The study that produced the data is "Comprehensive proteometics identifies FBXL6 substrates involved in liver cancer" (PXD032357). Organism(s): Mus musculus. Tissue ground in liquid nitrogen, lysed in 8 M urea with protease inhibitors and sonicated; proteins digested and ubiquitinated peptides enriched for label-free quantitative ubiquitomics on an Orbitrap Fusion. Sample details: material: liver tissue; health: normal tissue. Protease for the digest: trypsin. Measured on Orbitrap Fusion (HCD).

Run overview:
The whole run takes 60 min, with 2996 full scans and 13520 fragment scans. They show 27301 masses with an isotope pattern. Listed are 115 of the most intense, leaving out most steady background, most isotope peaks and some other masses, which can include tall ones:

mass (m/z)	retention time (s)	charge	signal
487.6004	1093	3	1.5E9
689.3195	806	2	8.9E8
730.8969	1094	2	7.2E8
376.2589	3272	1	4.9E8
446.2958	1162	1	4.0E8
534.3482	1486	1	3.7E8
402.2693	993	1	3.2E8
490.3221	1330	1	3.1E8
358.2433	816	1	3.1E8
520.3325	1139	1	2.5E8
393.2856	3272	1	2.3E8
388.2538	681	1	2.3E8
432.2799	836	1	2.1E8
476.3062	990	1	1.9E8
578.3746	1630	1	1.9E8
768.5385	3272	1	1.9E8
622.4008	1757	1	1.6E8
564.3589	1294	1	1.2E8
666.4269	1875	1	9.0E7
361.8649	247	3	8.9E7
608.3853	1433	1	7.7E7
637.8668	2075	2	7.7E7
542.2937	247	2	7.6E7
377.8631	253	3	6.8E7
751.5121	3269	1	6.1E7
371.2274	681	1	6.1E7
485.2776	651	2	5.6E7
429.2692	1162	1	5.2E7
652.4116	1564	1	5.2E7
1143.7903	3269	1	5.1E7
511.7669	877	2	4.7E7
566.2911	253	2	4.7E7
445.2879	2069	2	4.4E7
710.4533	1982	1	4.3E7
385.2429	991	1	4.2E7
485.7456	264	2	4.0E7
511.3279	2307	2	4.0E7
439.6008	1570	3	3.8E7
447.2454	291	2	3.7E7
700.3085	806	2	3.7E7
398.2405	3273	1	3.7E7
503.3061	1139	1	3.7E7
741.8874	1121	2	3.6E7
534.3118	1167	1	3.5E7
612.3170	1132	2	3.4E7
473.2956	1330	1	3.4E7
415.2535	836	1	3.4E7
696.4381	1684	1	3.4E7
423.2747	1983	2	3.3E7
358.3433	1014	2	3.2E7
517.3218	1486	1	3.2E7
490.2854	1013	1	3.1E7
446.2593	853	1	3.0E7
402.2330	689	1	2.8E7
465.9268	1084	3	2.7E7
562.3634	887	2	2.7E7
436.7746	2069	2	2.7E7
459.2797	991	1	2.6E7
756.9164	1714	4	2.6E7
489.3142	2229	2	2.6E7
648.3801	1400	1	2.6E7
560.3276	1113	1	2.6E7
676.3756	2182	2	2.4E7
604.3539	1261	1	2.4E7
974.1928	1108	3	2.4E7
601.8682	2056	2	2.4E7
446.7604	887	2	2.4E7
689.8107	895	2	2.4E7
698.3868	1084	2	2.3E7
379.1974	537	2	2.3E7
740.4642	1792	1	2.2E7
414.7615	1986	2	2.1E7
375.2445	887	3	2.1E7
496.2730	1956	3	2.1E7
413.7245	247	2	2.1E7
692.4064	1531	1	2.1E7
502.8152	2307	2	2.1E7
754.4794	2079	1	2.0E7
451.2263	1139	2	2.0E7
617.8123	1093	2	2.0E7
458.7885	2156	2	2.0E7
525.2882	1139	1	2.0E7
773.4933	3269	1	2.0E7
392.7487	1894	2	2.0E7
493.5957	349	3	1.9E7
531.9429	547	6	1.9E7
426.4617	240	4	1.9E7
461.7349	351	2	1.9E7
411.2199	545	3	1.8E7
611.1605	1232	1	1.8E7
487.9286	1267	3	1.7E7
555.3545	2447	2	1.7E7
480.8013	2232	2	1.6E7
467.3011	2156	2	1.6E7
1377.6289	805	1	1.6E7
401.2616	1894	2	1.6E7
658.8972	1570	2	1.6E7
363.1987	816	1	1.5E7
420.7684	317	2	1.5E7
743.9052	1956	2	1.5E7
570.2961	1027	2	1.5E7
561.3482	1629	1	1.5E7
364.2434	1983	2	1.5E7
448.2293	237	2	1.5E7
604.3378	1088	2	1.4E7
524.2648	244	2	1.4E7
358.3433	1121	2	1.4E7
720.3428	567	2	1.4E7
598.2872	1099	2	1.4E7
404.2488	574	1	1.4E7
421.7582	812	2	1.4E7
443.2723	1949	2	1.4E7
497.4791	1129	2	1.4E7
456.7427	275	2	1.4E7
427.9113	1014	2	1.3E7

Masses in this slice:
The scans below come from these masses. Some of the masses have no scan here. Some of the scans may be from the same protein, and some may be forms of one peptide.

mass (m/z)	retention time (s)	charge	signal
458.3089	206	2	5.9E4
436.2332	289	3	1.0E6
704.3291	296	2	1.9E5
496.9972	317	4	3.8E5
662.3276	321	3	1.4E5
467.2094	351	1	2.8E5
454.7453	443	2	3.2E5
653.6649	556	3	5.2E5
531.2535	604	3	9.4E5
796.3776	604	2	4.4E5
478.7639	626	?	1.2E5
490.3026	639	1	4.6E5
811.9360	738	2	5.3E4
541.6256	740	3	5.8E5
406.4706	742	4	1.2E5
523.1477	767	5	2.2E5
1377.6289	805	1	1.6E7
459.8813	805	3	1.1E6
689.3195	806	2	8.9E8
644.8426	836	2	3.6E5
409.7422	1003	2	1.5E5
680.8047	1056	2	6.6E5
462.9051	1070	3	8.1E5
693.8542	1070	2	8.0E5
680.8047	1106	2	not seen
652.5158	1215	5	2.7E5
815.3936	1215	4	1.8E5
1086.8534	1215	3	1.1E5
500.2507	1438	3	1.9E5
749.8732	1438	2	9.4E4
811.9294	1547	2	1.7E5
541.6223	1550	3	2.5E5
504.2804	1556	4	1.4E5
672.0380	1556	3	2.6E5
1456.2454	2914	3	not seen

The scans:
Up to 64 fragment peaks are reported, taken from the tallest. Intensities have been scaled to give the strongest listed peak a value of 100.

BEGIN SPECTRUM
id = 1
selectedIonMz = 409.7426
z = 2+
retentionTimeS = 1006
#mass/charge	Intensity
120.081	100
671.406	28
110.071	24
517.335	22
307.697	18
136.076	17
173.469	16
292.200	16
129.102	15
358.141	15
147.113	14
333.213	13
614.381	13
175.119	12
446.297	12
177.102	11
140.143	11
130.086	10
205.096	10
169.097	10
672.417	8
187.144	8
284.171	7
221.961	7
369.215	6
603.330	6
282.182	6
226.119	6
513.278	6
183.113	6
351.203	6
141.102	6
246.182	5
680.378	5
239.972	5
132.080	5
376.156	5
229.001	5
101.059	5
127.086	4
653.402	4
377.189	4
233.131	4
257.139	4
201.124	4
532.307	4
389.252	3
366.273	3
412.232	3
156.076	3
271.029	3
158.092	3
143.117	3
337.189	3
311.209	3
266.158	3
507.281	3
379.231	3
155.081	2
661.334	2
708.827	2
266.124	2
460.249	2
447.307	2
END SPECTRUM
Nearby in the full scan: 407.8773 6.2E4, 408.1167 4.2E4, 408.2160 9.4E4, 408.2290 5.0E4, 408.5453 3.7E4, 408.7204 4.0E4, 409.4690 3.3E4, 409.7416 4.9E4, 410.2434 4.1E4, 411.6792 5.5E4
Matches:
  FGPALSVK (prob. 98%)
Source protein: Polyadenylate-binding protein 1 (Pabpc1, P29341)
Marked peaks:
y1	147.113
y2	246.182
y3	333.213
y4	446.297
y5	517.335
y6	614.381
y6(2+)	307.697
y7	671.406
b2	205.096
y1-H2O	129.102
y1-NH3	130.086
y7-H2O	653.402
a2	177.102
int. GP-CO	127.086
int. PA-CO	141.102
int. GP	155.081
int. PA	169.097
int. LS-H2O	183.113
int. LS	201.124
int. GPA	226.119
int. PAL	282.182
int. PALS	369.215
imm. F	120.081

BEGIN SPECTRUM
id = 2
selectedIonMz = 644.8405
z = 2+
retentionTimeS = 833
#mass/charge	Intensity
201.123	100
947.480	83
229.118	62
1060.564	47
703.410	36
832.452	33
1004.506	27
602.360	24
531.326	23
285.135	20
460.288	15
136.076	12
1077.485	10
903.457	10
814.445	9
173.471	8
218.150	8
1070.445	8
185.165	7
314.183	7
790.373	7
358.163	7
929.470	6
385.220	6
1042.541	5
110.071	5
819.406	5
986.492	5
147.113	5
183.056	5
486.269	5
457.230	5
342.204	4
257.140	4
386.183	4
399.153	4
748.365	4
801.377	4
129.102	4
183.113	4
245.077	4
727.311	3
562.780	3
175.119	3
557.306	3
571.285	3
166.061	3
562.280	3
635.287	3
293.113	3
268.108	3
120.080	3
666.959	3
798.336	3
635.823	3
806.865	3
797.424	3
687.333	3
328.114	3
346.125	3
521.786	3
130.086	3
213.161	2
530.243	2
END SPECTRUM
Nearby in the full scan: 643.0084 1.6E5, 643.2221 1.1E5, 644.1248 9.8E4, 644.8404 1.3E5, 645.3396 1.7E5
Matches:
  DILDETAAK[GG]AK (prob. 99%)
Source protein: Immunity-related GTPase family M protein 2 (Irgm2, A0A140LIF8)
Marked peaks:
y1	147.113
y2	218.150
y3	460.288
y4	531.326
y5	602.360
y6	703.410
y7	832.452
y8	947.480
y9	1060.564
b2	229.118
b3	342.204
b4	457.230
y1-H2O	129.102
y1-NH3	130.086
y7-H2O	814.445
y8-H2O	929.470
y9-H2O(2+)	521.786
b10-H2O(2+)	562.780
a2	201.123
int. DE	245.077
int. AK[GG]	314.183
int. DET-H2O	328.114
int. DET	346.125
int. LDE	358.163
int. AAK[GG]	385.220
int. TAAK[GG]	486.269

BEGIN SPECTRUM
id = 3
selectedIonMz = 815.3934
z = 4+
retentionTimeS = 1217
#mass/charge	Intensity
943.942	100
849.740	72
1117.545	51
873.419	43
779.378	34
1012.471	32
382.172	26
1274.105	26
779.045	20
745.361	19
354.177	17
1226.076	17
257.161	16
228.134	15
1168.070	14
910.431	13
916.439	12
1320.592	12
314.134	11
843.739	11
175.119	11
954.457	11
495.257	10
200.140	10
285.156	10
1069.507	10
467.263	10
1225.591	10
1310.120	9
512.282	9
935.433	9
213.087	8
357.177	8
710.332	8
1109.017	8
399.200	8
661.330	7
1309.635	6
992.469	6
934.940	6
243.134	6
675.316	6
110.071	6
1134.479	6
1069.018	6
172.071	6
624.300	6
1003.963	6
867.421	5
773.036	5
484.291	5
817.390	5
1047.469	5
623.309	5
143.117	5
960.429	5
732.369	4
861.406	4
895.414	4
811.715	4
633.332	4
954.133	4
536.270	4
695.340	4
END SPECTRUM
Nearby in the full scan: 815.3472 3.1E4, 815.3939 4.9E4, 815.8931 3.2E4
Matches:
  GGGLNLEAPDTPLHPTRPDSVSSSYSSHSHR (prob. 99%)
Source protein: Protein transport protein Sec16A (Sec16a, E9QAT4)
Marked peaks:
y1	175.119
y4	536.270
y5	623.309
y6	710.332
y8	960.429
y9	1047.469
y10	1134.479
y12	1320.592
y16(2+)	895.414
y17(2+)	943.942
y18(2+)	1012.471
y18(3+)	675.316
y19(2+)	1069.018
y20(2+)	1117.545
y20(3+)	745.361
y21(2+)	1168.070
y21(3+)	779.045
y22(2+)	1225.591
y22(3+)	817.390
y23(2+)	1274.105
y23(3+)	849.740
y24(2+)	1309.635
y24(3+)	873.419
y25(3+)	916.439
b3	172.071
b4	285.156
b5	399.200
b6	512.282
b28(3+)	954.133
y17-H2O(2+)	934.940
y17-NH3(2+)	935.433
y18-NH3(2+)	1003.963
y20-NH3(2+)	1109.017
b5-NH3	382.172
b6-NH3	495.257
b7-NH3	624.300
b8-NH3	695.340
b26-NH3(2+)	1310.120
a4	257.161
a6	484.291
int. LN-CO	200.140
int. PD	213.087
int. LN	228.134
int. LE	243.134
int. PDT	314.134
int. NLE	357.177
int. PDTPLH	661.330
imm. H	110.071
y21(3+) isotope	779.378

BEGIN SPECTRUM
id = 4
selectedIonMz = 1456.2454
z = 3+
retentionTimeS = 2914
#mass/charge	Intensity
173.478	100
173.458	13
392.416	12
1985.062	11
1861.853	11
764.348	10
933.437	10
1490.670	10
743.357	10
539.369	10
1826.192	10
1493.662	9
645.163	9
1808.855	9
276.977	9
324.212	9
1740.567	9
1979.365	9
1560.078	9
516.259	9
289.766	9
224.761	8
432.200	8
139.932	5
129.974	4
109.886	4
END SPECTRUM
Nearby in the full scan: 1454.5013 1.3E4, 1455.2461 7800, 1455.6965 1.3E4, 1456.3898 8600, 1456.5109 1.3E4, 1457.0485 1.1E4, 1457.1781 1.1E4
Matches: no reliable match

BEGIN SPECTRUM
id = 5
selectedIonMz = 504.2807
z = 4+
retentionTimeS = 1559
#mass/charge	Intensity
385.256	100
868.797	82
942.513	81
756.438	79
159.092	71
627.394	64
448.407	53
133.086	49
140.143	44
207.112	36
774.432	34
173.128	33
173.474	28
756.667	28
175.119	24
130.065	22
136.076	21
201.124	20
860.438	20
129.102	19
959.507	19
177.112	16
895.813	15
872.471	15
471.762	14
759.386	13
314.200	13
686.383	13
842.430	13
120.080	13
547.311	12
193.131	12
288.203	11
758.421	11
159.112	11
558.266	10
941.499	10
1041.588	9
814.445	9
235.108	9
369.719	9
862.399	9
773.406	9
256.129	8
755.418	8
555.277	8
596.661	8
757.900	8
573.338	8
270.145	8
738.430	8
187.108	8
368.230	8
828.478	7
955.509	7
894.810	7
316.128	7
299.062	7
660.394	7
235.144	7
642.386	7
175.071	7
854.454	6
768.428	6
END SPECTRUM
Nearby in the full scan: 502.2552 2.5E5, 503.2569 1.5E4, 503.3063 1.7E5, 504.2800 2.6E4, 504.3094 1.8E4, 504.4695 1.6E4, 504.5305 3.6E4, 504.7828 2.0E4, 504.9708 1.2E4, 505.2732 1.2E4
Matches:
  LSSVLKDETVWEK[GG]PLR (prob. 99%)
Source protein: Cytochrome P450 2D26 (Cyp2d26, Q8CIM7)
Marked peaks:
y1	175.119
y2	288.203
y3	385.256
y3(2+)	193.131
y4	627.394
y4(2+)	314.200
y5	756.438
y6	942.513
y6(2+)	471.762
y7	1041.588
y11(2+)	757.900
y12(2+)	814.445
b2	201.124
b8	872.471
y3-NH3	368.230
y5-H2O	738.430
y5-H2O(2+)	369.719
b3-H2O	270.145
b8-H2O	854.454
b9-H2O	955.509
a2	173.128
int. SV-CO	159.112
int. SS	175.071
int. SV	187.108
int. WE	316.128
int. WEK[GG]	558.266
imm. W	159.092

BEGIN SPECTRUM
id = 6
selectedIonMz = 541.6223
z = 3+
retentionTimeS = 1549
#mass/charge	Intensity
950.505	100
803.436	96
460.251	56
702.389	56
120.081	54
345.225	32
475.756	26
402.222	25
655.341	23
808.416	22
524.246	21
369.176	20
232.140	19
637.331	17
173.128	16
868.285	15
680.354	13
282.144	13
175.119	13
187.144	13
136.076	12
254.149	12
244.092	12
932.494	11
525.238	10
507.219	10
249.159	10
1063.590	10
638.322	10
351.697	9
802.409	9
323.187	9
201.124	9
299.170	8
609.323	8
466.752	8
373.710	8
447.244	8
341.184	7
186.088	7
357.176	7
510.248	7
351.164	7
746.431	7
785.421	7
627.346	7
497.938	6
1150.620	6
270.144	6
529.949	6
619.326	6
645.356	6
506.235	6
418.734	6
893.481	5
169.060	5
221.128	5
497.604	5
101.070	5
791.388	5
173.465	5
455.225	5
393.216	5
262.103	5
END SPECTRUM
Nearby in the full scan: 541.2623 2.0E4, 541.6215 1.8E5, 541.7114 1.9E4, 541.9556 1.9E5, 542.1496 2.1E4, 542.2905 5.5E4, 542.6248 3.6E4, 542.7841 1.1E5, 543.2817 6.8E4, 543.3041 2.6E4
Matches:
  QGLSSSIFTK[GG]DLGR (prob. 99%)
Source protein: Alpha-aminoadipic semialdehyde dehydrogenase (Aldh7a1, Q9DBF1)
Marked peaks:
y1	175.119
y2	232.140
y3	345.225
y4	460.251
y5	702.389
y5(2+)	351.697
y6	803.436
y6(2+)	402.222
y7	950.505
y7(2+)	475.756
y8	1063.590
y9	1150.620
y10(2+)	619.326
b2	186.088
b3	299.170
y6-H2O	785.421
y6-H2O(2+)	393.216
y7-H2O	932.494
y7-H2O(2+)	466.752
b2-NH3	169.060
b3-NH3	282.144
b4-NH3	369.176
b5-H2O	455.225
b7-H2O	655.341
b8-H2O	802.409
a1	101.070
int. LS-CO	173.128
int. LS	201.124
int. SSS-H2O	244.092
int. SSS	262.103
imm. F	120.081

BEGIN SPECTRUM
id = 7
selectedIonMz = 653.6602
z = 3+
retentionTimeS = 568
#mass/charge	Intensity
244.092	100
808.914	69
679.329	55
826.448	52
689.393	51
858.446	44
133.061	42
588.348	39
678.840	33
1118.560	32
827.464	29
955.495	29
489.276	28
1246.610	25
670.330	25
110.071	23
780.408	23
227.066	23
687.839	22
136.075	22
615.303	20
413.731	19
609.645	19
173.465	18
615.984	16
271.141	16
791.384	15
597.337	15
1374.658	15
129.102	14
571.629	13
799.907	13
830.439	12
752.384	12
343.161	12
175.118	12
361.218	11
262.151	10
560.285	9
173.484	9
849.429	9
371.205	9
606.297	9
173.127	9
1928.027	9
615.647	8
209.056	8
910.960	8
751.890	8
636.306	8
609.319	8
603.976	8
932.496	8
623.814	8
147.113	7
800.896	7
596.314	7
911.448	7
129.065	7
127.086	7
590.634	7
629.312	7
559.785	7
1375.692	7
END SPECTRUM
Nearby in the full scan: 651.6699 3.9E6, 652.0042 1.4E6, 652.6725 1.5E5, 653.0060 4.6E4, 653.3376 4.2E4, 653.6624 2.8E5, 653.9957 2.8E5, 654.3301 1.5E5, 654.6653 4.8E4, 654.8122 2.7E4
Matches:
  DQVK[GG]QQYEHTVQVSR (prob. 99%)
Source protein: SEC14-like protein 2 (Sec14l2, Q99J08)
Marked peaks:
y1	175.118
y2	262.151
y3	361.218
y4	489.276
y5	588.348
y6	689.393
y7	826.448
y7(2+)	413.731
y8	955.495
y9	1118.560
y9(2+)	559.785
y10	1246.610
y10(2+)	623.814
y11	1374.658
y11(2+)	687.839
y12(2+)	808.914
y13(2+)	858.446
b2	244.092
b3	343.161
b13(2+)	849.429
y10-NH3(2+)	615.303
y11-H2O(2+)	678.840
y11-NH3(2+)	679.329
y12-H2O(2+)	799.907
b2-NH3	227.066
int. K[GG]Q	371.205
imm. H	110.071
imm. Y	136.075
y9(2+) isotope	560.285

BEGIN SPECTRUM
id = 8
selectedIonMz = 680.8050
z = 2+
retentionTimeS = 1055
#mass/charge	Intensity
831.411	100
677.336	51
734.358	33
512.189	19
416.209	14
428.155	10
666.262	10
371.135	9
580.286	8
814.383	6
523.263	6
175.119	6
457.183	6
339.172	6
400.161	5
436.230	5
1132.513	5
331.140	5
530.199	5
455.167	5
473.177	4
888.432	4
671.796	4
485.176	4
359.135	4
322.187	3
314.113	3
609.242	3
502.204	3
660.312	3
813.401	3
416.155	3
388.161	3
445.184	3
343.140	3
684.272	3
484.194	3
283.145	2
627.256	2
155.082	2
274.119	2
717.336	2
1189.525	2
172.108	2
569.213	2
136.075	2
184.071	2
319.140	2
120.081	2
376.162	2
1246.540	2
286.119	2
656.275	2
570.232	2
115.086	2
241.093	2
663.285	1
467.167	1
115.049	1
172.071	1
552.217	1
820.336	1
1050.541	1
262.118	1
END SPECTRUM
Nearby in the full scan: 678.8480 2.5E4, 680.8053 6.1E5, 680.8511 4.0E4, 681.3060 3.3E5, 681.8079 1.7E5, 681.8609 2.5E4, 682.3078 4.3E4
Matches:
  GGGGN[Ammonia-loss]FGPGPGSNFR (prob. 65%)
Source protein: Heterogeneous nuclear ribonucleoproteins A2/B1 (Hnrnpa2b1, O88569), if the peptide is right
Marked peaks:
y1	175.119
y2	322.187
y3	436.230
y4	523.263
y5	580.286
y6	677.336
y7	734.358
y8	831.411
y8(2+)	416.209
y9	888.432
y11	1132.513
b2	115.049
b3	172.071
b6	473.177
b7	530.199
b8	627.256
b9	684.272
y6-NH3	660.312
y7-NH3	717.336
y8-H2O	813.401
y8-NH3	814.383
b6-H2O	455.167
b7-H2O	512.189
b8-H2O	609.242
b9-H2O	666.262
b11-H2O	820.336
a6	445.184
a7	502.204
a9	656.275
p-H2O(2+)	671.796
int. GP	155.082
int. NF	262.118
int. GGN[Ammonia-loss]F	359.135
imm. F	120.081

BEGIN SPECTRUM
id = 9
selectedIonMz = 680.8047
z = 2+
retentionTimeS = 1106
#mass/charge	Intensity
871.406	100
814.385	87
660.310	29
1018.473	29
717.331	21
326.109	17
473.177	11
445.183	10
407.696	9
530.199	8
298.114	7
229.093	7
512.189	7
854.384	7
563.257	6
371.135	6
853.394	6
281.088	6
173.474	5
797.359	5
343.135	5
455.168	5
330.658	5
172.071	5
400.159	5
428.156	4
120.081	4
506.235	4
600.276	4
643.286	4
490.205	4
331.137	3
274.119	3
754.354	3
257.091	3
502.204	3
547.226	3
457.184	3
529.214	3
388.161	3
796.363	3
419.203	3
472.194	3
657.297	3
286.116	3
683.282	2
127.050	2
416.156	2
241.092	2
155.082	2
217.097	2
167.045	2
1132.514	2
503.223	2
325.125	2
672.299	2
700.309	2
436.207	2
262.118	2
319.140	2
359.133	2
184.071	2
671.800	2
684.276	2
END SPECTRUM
Matches:
  GGGGNFGPGPGSN[Ammonia-loss]FR (prob. 70%)
Source protein: Heterogeneous nuclear ribonucleoproteins A2/B1 (Hnrnpa2b1, O88569), if the peptide is right
Marked peaks:
y3	419.203
y4	506.235
y5	563.257
y6	660.310
y7	717.331
y8	814.385
y8(2+)	407.696
y9	871.406
y9(2+)	436.207
y10	1018.473
y11	1132.514
b3	172.071
b4	229.093
b5	343.135
b6	490.205
b7	547.226
y6-NH3	643.286
y7-NH3	700.309
y8-NH3	797.359
y9-H2O	853.394
y9-NH3	854.384
b5-H2O	325.125
b5-NH3	326.109
b6-H2O	472.194
b6-NH3	473.177
b7-H2O	529.214
b7-NH3	530.199
b9-NH3	684.276
p-H2O(2+)	671.800
int. GP	155.082
int. NF	262.118
int. GGGN	286.116
int. GNF	319.140
imm. F	120.081
p-H2O(2+) isotope	672.299

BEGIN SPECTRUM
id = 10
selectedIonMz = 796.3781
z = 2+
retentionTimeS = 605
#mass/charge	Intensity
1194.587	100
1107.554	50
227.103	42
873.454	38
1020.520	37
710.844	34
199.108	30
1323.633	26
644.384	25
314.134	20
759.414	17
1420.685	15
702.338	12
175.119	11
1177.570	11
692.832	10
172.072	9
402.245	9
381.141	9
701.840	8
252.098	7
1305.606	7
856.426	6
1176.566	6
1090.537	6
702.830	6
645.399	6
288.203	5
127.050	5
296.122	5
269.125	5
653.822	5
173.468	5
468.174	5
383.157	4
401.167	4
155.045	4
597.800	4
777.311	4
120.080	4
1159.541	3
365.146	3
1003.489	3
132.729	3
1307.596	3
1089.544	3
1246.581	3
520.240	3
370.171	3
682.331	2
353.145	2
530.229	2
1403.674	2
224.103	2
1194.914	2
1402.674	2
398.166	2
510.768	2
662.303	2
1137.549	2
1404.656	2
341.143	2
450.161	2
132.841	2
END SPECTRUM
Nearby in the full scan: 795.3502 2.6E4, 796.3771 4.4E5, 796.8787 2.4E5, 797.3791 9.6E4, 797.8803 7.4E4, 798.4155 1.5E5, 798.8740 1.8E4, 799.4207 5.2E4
Matches:
  GNPESSFNDK[GG]NLR (prob. 99%)
Source protein: Cytochrome P450 2D26 (Cyp2d26, Q8CIM7)
Marked peaks:
y1	175.119
y2	288.203
y3	402.245
y4	644.384
y5	759.414
y6	873.454
y7	1020.520
y7(2+)	510.768
y8	1107.554
y9	1194.587
y9(2+)	597.800
y10	1323.633
y11	1420.685
y11(2+)	710.844
b2	172.072
b3	269.125
b4	398.166
y6-NH3	856.426
y7-NH3	1003.489
y8-H2O	1089.544
y8-NH3	1090.537
y9-H2O	1176.566
y9-NH3	1177.570
y10-H2O	1305.606
y11-H2O	1402.674
y11-NH3	1403.674
y11-H2O(2+)	701.840
y11-NH3(2+)	702.338
b2-NH3	155.045
b3-NH3	252.098
b4-NH3	381.141
b5-NH3	468.174
a4	370.171
int. PE-CO	199.108
int. PE	227.103
int. PES-H2O	296.122
int. PES	314.134
int. NPE	341.143
int. PESS	401.167
imm. F	120.080

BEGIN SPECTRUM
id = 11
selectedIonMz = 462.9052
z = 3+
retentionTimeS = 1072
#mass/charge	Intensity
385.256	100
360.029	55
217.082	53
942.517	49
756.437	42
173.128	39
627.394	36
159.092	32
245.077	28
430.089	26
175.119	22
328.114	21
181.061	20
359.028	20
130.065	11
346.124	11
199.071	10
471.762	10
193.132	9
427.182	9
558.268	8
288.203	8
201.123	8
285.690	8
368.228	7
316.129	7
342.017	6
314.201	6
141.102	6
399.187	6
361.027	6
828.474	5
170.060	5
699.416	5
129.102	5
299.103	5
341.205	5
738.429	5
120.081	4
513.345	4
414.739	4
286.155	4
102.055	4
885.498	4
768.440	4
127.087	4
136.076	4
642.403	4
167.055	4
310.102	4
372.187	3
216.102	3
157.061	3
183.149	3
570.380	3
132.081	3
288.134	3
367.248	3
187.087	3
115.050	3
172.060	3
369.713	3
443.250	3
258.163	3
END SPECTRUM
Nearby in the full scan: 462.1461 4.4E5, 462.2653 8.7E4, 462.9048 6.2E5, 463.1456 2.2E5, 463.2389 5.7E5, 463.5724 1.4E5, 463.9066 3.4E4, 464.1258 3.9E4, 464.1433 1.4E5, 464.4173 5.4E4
Against scan 5, this peptide measures about 627.40 Da lighter. Shared peaks include that scan's y2, y3, y3(2+), y4, y4(2+), y5, y6 and y6(2+). Shifted by that mass: scan 5's b8 to 245.077 (b2 here).
Matches:
  DETVWEK[GG]PLR (prob. 99%)
Source protein: Cytochrome P450 2D26 (Cyp2d26, Q8CIM7) (or a close relative)
Marked peaks:
y1	175.119
y2	288.203
y3	385.256
y3(2+)	193.132
y4	627.394
y4(2+)	314.201
y5	756.437
y6	942.517
y6(2+)	471.762
b2	245.077
b3	346.124
y3-H2O	367.248
y3-NH3	368.228
y5-H2O	738.429
y5-H2O(2+)	369.713
b3-H2O	328.114
b4-H2O	427.182
a2	217.082
int. TV-CO	173.128
int. TV	201.123
int. VW	286.155
int. WE-CO	288.134
int. WE	316.129
int. EK[GG]	372.187
int. WEK[GG]	558.268
imm. E	102.055
imm. W	159.092

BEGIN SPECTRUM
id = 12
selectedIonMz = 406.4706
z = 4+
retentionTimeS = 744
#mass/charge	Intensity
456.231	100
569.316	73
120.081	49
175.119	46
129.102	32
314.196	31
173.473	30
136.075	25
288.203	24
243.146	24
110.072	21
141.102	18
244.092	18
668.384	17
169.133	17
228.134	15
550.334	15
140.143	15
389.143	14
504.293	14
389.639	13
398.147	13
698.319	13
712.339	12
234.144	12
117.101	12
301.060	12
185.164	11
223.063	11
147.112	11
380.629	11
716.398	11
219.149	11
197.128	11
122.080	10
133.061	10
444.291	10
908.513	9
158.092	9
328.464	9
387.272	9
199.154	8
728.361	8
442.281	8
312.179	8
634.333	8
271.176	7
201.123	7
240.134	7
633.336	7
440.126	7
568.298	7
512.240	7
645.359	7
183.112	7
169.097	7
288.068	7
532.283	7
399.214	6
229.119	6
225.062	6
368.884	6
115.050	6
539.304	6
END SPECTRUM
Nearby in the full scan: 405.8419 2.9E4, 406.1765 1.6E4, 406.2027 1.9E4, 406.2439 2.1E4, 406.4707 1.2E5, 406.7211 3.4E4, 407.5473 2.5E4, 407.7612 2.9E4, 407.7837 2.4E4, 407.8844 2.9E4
Matches:
  VQK[GG]EIDQVIGSHR (prob. 99%)
Source protein: Cytochrome P450 2B9 (Cyp2b9, P12790) (or a close relative)
Marked peaks:
y1	175.119
y2	312.179
y3	399.214
y4	456.231
y5	569.316
y6	668.384
b2	228.134
y1-NH3	158.092
y10-H2O(2+)	568.298
a3	442.281
imm. H	110.072

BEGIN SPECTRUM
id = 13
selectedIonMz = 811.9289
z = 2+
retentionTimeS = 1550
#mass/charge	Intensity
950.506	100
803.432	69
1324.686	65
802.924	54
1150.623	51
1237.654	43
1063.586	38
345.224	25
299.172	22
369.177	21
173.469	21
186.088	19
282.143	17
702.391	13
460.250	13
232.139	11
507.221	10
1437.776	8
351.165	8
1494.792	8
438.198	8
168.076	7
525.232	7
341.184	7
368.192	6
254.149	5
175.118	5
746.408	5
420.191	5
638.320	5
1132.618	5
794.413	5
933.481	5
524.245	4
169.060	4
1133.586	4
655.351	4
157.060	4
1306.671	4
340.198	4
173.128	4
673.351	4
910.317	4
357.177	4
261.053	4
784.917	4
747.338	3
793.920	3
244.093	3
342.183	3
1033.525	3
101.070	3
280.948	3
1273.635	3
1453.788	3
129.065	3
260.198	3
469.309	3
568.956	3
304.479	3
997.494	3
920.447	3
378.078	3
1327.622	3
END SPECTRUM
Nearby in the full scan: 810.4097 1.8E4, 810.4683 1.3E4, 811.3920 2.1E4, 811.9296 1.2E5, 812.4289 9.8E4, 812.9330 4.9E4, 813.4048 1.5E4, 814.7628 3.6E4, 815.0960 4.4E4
Same neutral mass as scan 6, at another charge and at about the same time. Shared peaks include scan 6's y2, y3, y4, y5, y6, y7, y8 and y9.
Matches:
  QGLSSSIFTK[GG]DLGR (prob. 99%)
Source protein: Alpha-aminoadipic semialdehyde dehydrogenase (Aldh7a1, Q9DBF1)
Marked peaks:
y1	175.118
y2	232.139
y3	345.224
y4	460.250
y5	702.391
y6	803.432
y7	950.506
y8	1063.586
y9	1150.623
y10	1237.654
y11	1324.686
y12	1437.776
y13	1494.792
b2	186.088
b3	299.172
b7	673.351
y7-NH3	933.481
y9-H2O	1132.618
y9-NH3	1133.586
y11-H2O	1306.671
b2-H2O	168.076
b2-NH3	169.060
b3-NH3	282.143
b4-H2O	368.192
b4-NH3	369.177
a1	101.070
p-H2O(2+)	802.924

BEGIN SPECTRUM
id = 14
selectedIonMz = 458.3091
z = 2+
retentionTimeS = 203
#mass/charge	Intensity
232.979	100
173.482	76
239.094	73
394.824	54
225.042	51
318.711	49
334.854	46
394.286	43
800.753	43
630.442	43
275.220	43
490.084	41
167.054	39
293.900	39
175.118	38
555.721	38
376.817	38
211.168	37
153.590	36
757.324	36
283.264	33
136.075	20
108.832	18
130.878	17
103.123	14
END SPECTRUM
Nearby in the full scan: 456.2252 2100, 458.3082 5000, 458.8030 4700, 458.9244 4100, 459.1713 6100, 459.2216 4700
Matches: no reliable match

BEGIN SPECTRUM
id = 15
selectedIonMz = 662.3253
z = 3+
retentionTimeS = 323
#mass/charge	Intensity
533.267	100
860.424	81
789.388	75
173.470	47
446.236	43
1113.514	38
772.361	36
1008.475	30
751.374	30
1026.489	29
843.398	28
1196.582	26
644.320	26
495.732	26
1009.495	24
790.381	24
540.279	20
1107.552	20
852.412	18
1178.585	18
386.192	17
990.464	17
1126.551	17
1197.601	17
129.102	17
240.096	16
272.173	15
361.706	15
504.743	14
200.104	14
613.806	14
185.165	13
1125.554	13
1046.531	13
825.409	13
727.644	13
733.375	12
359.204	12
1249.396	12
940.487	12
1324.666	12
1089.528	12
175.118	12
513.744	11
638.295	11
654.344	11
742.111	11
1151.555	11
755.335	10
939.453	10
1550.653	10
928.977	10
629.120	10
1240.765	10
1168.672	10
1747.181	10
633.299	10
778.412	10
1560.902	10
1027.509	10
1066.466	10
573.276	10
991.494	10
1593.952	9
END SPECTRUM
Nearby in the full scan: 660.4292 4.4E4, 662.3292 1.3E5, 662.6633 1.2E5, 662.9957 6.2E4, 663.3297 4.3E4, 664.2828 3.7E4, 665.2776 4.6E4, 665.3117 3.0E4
Matches:
  EK[GG]EHITSSVAQQSSSPR (prob. 99%)
Source protein: Sodium-dependent phosphate transport protein 3 (Slc17a2, Q5SZA1)
Marked peaks:
y1	175.118
y2	272.173
y3	359.204
y4	446.236
y5	533.267
y7	789.388
y8	860.424
y10	1046.531
b4	638.295
b5	751.374
b6	852.412
b7	939.453
b8	1026.489
b8(2+)	513.744
b9	1125.554
b10	1196.582
b11	1324.666
y7-NH3	772.361
y7-H2O(2+)	386.192
y8-NH3	843.398
b5-H2O	733.375
b8-H2O	1008.475
b8-H2O(2+)	504.743
b9-H2O	1107.552
b10-H2O	1178.585
int. AQ	200.104
b9 isotope	1126.551

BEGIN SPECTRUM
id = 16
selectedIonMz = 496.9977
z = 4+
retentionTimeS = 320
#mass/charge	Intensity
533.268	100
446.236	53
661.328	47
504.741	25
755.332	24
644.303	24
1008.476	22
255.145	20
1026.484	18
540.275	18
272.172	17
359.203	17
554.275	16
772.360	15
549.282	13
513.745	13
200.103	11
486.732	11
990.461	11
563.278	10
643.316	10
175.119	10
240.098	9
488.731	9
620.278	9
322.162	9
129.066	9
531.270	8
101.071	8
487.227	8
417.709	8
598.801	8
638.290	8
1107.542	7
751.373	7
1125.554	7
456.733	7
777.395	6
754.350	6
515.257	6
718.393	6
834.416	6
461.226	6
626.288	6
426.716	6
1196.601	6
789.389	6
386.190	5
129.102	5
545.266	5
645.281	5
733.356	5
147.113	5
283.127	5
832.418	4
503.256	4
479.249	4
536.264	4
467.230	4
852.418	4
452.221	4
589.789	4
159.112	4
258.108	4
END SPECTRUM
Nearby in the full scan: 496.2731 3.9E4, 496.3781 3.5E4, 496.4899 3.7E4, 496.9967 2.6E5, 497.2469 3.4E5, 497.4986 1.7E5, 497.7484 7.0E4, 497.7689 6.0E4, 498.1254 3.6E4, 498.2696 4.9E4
The same neutral mass as scan 15, at another charge and at about the same time. Shared peaks include that scan's b9, b10, y1, y2, y3, y4, y5 and y7.
Matches:
  EK[GG]EHITSSVAQQSSSPR (prob. 99%)
Source protein: Sodium-dependent phosphate transport protein 3 (Slc17a2, Q5SZA1)
Marked peaks:
y1	175.119
y2	272.172
y3	359.203
y4	446.236
y5	533.268
y6	661.328
y7	789.389
b4	638.290
b5	751.373
b6	852.418
b6(2+)	426.716
b8	1026.484
b8(2+)	513.745
b9	1125.554
b9(2+)	563.278
b10	1196.601
b10(2+)	598.801
y2-NH3	255.145
y5-H2O	515.257
y6-H2O	643.316
y6-NH3	644.303
y6-H2O(2+)	322.162
y7-NH3	772.360
y7-H2O(2+)	386.190
b4-H2O	620.278
b5-H2O	733.356
b6-H2O	834.416
b6-H2O(2+)	417.709
b7-H2O(2+)	461.226
b8-H2O	1008.476
b8-H2O(2+)	504.741
b9-H2O	1107.542
b9-H2O(2+)	554.275
b10-H2O(2+)	589.789
int. AQ	200.103
imm. Q	101.071

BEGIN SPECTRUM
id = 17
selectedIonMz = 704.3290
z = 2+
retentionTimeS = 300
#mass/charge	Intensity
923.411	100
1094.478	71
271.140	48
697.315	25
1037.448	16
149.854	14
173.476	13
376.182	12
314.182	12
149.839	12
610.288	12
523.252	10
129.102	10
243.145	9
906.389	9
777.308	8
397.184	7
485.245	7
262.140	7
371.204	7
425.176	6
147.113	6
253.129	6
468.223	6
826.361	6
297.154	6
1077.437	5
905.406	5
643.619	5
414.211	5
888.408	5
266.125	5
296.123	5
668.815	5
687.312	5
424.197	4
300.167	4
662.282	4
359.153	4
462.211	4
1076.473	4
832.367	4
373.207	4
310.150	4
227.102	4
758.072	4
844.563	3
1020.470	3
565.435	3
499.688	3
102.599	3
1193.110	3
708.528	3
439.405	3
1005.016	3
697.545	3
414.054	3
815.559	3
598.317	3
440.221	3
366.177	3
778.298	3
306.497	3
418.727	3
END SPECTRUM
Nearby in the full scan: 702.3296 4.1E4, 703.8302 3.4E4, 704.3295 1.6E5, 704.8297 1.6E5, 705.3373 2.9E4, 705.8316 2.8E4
Matches:
  AK[GG]GNPESSFNDK (prob. 99%)
Source protein: Cytochrome P450 2D26 (Cyp2d26, Q8CIM7)
Marked peaks:
y1	147.113
y2	262.140
y3	376.182
y4	523.252
y5	610.288
y6	697.315
y7	826.361
y8	923.411
y8(2+)	462.211
y9	1037.448
y10	1094.478
y11(2+)	668.815
b2	314.182
b3	371.204
b4	485.245
y1-H2O	129.102
y3-NH3	359.153
y8-H2O	905.406
y8-NH3	906.389
y10-H2O	1076.473
y10-NH3	1077.437
b2-NH3	297.154
b4-NH3	468.223
int. PE	227.102
int. K[GG]G	300.167
int. K[GG]GN	414.211
int. PESSFN	662.282

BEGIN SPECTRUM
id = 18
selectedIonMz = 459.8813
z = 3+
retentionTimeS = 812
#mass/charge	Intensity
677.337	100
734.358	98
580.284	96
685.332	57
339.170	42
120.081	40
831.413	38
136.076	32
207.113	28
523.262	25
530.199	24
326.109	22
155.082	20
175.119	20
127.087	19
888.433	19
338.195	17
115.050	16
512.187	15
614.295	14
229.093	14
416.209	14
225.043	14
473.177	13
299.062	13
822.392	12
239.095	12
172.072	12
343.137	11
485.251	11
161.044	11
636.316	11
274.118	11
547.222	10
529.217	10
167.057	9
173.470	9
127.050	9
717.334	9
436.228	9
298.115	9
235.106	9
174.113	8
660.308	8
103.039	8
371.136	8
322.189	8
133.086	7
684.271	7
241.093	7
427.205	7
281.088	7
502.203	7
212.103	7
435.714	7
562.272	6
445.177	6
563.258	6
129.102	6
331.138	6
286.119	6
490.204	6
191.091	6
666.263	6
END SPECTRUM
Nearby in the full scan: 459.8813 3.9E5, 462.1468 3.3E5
Matches:
  GGGGNFGPGPGSNFR (prob. 99%)
Source protein: Heterogeneous nuclear ribonucleoproteins A2/B1 (Hnrnpa2b1, O88569)
Marked peaks:
y1	175.119
y2	322.189
y3	436.228
y4	523.262
y5	580.284
y6	677.337
y6(2+)	339.170
y7	734.358
y8	831.413
y8(2+)	416.209
y9	888.433
b2	115.050
b3	172.072
b4	229.093
b5	343.137
b6	490.204
b7	547.222
y5-H2O	562.272
y5-NH3	563.258
y6-NH3	660.308
y7-NH3	717.334
y9-H2O(2+)	435.714
b5-NH3	326.109
b6-NH3	473.177
b7-H2O	529.217
b7-NH3	530.199
b9-NH3	684.271
int. GP-CO	127.087
int. GP	155.082
int. GPG	212.103
imm. F	120.081

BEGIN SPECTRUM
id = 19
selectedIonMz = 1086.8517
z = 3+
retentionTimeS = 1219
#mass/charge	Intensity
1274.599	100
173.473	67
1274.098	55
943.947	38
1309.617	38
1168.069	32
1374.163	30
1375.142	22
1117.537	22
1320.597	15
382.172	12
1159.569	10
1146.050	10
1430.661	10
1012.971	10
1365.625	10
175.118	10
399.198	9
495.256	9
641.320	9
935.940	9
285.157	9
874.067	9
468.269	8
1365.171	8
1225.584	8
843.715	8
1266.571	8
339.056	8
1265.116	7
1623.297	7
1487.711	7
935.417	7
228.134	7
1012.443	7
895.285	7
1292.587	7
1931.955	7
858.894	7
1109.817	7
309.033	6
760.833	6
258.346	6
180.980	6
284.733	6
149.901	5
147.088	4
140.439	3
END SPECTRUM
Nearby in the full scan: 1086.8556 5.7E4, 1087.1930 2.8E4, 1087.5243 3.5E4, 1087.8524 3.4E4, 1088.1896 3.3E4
The same neutral mass as scan 3, in a different charge state and at about the same time. Shared peaks include that scan's y1, y12, y17(2+), y20(2+), y21(2+), y22(2+), y23(2+) and y24(2+).
Matches:
  GGGLNLEAPDTPLHPTRPDSVSSSYSSHSHR (prob. 90%)
Source protein: Protein transport protein Sec16A (Sec16a, E9QAT4)
Marked peaks:
y1	175.118
y12	1320.597
y17(2+)	943.947
y20(2+)	1117.537
y21(2+)	1168.069
y22(2+)	1225.584
y23(2+)	1274.098
y24(2+)	1309.617
y25(2+)	1374.163
y27(2+)	1487.711
b4	285.157
b5	399.198
b7	641.320
b28(2+)	1430.661
y17-NH3(2+)	935.417
y21-NH3(2+)	1159.569
y23-H2O(2+)	1265.116
y25-NH3(2+)	1365.625
b5-NH3	382.172
b6-NH3	495.256
int. LN	228.134
y23(2+) isotope	1274.599

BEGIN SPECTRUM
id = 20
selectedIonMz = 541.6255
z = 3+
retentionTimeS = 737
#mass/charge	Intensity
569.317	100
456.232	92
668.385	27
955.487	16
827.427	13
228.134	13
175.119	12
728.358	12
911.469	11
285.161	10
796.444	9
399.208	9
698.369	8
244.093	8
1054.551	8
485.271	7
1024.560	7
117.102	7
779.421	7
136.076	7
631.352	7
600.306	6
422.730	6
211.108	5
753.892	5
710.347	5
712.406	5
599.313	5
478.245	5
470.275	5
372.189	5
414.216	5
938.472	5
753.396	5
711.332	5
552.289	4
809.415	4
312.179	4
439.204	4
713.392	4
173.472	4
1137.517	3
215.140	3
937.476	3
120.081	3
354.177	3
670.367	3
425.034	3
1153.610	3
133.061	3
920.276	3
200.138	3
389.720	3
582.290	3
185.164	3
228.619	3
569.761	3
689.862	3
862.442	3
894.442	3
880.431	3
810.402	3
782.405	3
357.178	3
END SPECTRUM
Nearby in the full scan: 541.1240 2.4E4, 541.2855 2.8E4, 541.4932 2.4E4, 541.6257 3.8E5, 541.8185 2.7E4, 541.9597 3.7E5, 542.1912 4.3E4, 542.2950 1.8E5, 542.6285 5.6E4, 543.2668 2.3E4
Same neutral mass as scan 12, at another charge and at about the same time. Shared peaks include scan 12's b2, y1, y2, y3, y4, y5 and y6.
Matches:
  VQK[GG]EIDQVIGSHR (prob. 99%)
Source protein: Cytochrome P450 2B9 (Cyp2b9, P12790) (or a close relative)
Marked peaks:
y1	175.119
y2	312.179
y3	399.208
y4	456.232
y4(2+)	228.619
y5	569.317
y5(2+)	285.161
y6	668.385
y7	796.444
y8	911.469
y9	1024.560
y10	1153.610
y11(2+)	698.369
b2	228.134
b3	470.275
b4	599.313
b5	712.406
b6	827.427
b6(2+)	414.216
b7	955.487
b7(2+)	478.245
b8	1054.551
y4-NH3	439.204
y5-NH3	552.289
y7-NH3	779.421
y7-H2O(2+)	389.720
y8-NH3	894.442
y11-NH3(2+)	689.862
y12-H2O(2+)	753.396
y12-NH3(2+)	753.892
b2-NH3	211.108
b4-NH3	582.290
b6-H2O	809.415
b6-NH3	810.402
b7-H2O	937.476
b7-NH3	938.472
a2	200.138
int. DQ	244.093
int. K[GG]E-H2O	354.177
int. IDQ	357.178
int. K[GG]E	372.189
int. K[GG]EI	485.271

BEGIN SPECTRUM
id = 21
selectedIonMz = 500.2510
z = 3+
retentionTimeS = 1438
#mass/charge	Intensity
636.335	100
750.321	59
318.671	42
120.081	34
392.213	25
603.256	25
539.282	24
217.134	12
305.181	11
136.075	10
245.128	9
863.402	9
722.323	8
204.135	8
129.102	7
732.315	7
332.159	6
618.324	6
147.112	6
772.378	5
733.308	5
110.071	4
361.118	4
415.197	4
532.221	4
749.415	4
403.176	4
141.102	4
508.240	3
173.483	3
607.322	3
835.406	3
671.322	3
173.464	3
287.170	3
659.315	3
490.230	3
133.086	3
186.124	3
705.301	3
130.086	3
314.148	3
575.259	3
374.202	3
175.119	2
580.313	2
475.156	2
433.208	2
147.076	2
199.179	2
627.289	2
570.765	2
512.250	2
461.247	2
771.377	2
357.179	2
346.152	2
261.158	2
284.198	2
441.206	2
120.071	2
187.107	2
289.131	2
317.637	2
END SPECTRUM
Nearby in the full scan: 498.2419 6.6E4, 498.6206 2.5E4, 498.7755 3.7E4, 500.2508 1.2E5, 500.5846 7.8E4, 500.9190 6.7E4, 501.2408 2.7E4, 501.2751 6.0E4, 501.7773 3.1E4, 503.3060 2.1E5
Matches:
  K[GG]C[Carbamidomethyl]EAFLPFSTGK (prob. 99%)
Source protein: Cytochrome P450 2B9 (Cyp2b9, P12790)
Marked peaks:
y1	147.112
y2	204.135
y3	305.181
y4	392.213
y5	539.282
y6	636.335
y6(2+)	318.671
y7	749.415
b2	403.176
b3	532.221
b4	603.256
b5	750.321
b6	863.402
y1-H2O	129.102
y1-NH3	130.086
y2-H2O	186.124
y2-NH3	187.107
y3-H2O	287.170
y4-H2O	374.202
y6-H2O	618.324
b5-H2O	732.315
b5-NH3	733.308
a4	575.259
a5	722.323
a6	835.406
int. PF-CO	217.134
int. PF	245.128
int. FL	261.158
int. PFS-H2O	314.148
int. PFS	332.159
int. C[Carbamidomethyl]EA	361.118
int. PFST	433.208
int. PFSTG	490.230
imm. F	120.081

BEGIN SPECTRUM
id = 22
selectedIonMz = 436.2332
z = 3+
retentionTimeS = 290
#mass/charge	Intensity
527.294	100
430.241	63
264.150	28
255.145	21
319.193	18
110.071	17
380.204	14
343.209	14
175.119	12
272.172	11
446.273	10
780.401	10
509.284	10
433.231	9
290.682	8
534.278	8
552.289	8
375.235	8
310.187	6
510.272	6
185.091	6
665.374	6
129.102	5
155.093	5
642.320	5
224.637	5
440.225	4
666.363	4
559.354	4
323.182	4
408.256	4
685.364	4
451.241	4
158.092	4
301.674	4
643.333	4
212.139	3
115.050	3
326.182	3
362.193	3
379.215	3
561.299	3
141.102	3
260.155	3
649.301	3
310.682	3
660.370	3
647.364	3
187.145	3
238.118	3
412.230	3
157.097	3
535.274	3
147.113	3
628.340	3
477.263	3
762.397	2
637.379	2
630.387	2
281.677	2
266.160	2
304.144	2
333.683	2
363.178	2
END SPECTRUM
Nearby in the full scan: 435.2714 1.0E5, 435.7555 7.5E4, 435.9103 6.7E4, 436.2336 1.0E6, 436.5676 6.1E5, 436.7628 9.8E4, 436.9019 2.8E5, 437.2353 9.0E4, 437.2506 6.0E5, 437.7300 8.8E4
Matches:
  HK[GG]ATLDPSAPR (prob. 99%)
Source protein: Cytochrome P450 2B9 (Cyp2b9, P12790)
Marked peaks:
y1	175.119
y2	272.172
y3	343.209
y4	430.241
y5	527.294
y5(2+)	264.150
y6	642.320
b2	380.204
b3	451.241
b4	552.289
b5	665.374
b6	780.401
y1-NH3	158.092
y2-NH3	255.145
y3-NH3	326.182
y4-H2O	412.230
y5-H2O	509.284
y5-NH3	510.272
b2-H2O	362.193
b2-NH3	363.178
b3-H2O	433.231
b4-H2O	534.278
b5-H2O	647.364
b6-H2O	762.397
a5	637.379
int. PS-CO	157.097
int. PS	185.091
imm. H	110.071

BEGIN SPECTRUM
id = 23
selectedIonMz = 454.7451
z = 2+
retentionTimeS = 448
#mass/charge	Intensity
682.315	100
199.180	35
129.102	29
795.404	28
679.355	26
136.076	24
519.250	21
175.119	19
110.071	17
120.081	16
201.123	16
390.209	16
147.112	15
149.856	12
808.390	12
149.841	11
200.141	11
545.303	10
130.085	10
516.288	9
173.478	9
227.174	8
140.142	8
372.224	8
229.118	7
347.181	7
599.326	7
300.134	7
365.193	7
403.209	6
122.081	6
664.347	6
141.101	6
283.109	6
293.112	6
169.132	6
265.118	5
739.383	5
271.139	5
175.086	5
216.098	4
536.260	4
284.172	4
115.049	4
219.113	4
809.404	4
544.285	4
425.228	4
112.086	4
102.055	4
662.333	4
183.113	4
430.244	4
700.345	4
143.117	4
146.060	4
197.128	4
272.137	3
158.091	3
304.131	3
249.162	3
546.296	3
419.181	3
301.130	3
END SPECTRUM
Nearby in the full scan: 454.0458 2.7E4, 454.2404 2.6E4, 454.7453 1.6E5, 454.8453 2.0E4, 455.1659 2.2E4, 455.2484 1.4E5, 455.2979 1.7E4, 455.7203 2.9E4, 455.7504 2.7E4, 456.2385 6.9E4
Matches:
  ILYESQR (prob. 85%)
Source protein: 2-oxoisovalerate dehydrogenase subunit alpha, mitochondrial (Bckdha, P50136)
Marked peaks:
y1	175.119
y3	390.209
y4	519.250
y5	682.315
y6	795.404
b2	227.174
y1-NH3	158.091
b3-H2O	372.224
a2	199.180
imm. E	102.055
imm. R-NH3	112.086
imm. Y	136.076

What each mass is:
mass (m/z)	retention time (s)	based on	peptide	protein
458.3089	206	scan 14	unknown	-
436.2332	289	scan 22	HK[GG]ATLDPSAPR	Cyp2b9
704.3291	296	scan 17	AK[GG]GNPESSFNDK	Cyp2d26
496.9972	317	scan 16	EK[GG]EHITSSVAQQSSSPR	Slc17a2
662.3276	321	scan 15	EK[GG]EHITSSVAQQSSSPR	Slc17a2
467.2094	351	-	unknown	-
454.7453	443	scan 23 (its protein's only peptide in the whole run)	ILYESQR	Bckdha (rests on one peptide)
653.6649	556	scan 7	DQVK[GG]QQYEHTVQVSR	Sec14l2
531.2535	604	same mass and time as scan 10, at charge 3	GNPESSFNDK[GG]NLR	Cyp2d26
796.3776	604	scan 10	GNPESSFNDK[GG]NLR	Cyp2d26
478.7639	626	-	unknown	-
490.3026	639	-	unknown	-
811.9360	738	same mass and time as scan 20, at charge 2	VQK[GG]EIDQVIGSHR	Cyp2b9 (or a close relative)
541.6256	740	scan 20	VQK[GG]EIDQVIGSHR	Cyp2b9 (or a close relative)
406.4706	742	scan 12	VQK[GG]EIDQVIGSHR	Cyp2b9 (or a close relative)
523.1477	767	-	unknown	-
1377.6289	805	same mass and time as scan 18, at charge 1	GGGGNFGPGPGSNFR	Hnrnpa2b1
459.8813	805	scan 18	GGGGNFGPGPGSNFR	Hnrnpa2b1
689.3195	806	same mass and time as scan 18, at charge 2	GGGGNFGPGPGSNFR	Hnrnpa2b1
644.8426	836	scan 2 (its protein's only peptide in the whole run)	DILDETAAK[GG]AK	Irgm2 (rests on one peptide)
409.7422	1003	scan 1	FGPALSVK	Pabpc1
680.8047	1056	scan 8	GGGGN[Ammonia-loss]FGPGPGSNFR (uncertain)	Hnrnpa2b1, if the peptide is right
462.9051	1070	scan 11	DETVWEK[GG]PLR	Cyp2d26 (or a close relative)
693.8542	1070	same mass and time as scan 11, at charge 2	DETVWEK[GG]PLR	Cyp2d26 (or a close relative)
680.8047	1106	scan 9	GGGGNFGPGPGSN[Ammonia-loss]FR (uncertain)	Hnrnpa2b1, if the peptide is right
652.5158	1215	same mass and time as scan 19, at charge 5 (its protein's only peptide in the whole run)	GGGLNLEAPDTPLHPTRPDSVSSSYSSHSHR	Sec16a (rests on one peptide)
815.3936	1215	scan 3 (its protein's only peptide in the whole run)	GGGLNLEAPDTPLHPTRPDSVSSSYSSHSHR	Sec16a (rests on one peptide)
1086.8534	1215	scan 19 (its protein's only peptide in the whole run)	GGGLNLEAPDTPLHPTRPDSVSSSYSSHSHR	Sec16a (rests on one peptide)
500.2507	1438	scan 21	K[GG]C[Carbamidomethyl]EAFLPFSTGK	Cyp2b9
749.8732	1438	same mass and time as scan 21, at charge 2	K[GG]C[Carbamidomethyl]EAFLPFSTGK	Cyp2b9
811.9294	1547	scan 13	QGLSSSIFTK[GG]DLGR	Aldh7a1
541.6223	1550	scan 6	QGLSSSIFTK[GG]DLGR	Aldh7a1
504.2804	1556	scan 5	LSSVLKDETVWEK[GG]PLR	Cyp2d26
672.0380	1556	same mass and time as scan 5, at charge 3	LSSVLKDETVWEK[GG]PLR	Cyp2d26
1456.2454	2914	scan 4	unknown	-

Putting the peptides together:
- Scans 5, 10, 11 and 17: 4 peptides of Cytochrome P450 2D26 (Cyp2d26, Q8CIM7). These scans cover residues 285-299 and 402-417 of its 500 residues. 1 of the peptides could also come from a close relative.
- Scans 12, 20, 21 and 22: 3 peptides of Cytochrome P450 2B9 (Cyp2b9, P12790). These scans cover residues 252-262, 324-336 and 422-433 of its 491 residues. 1 of the peptides could also come from a close relative.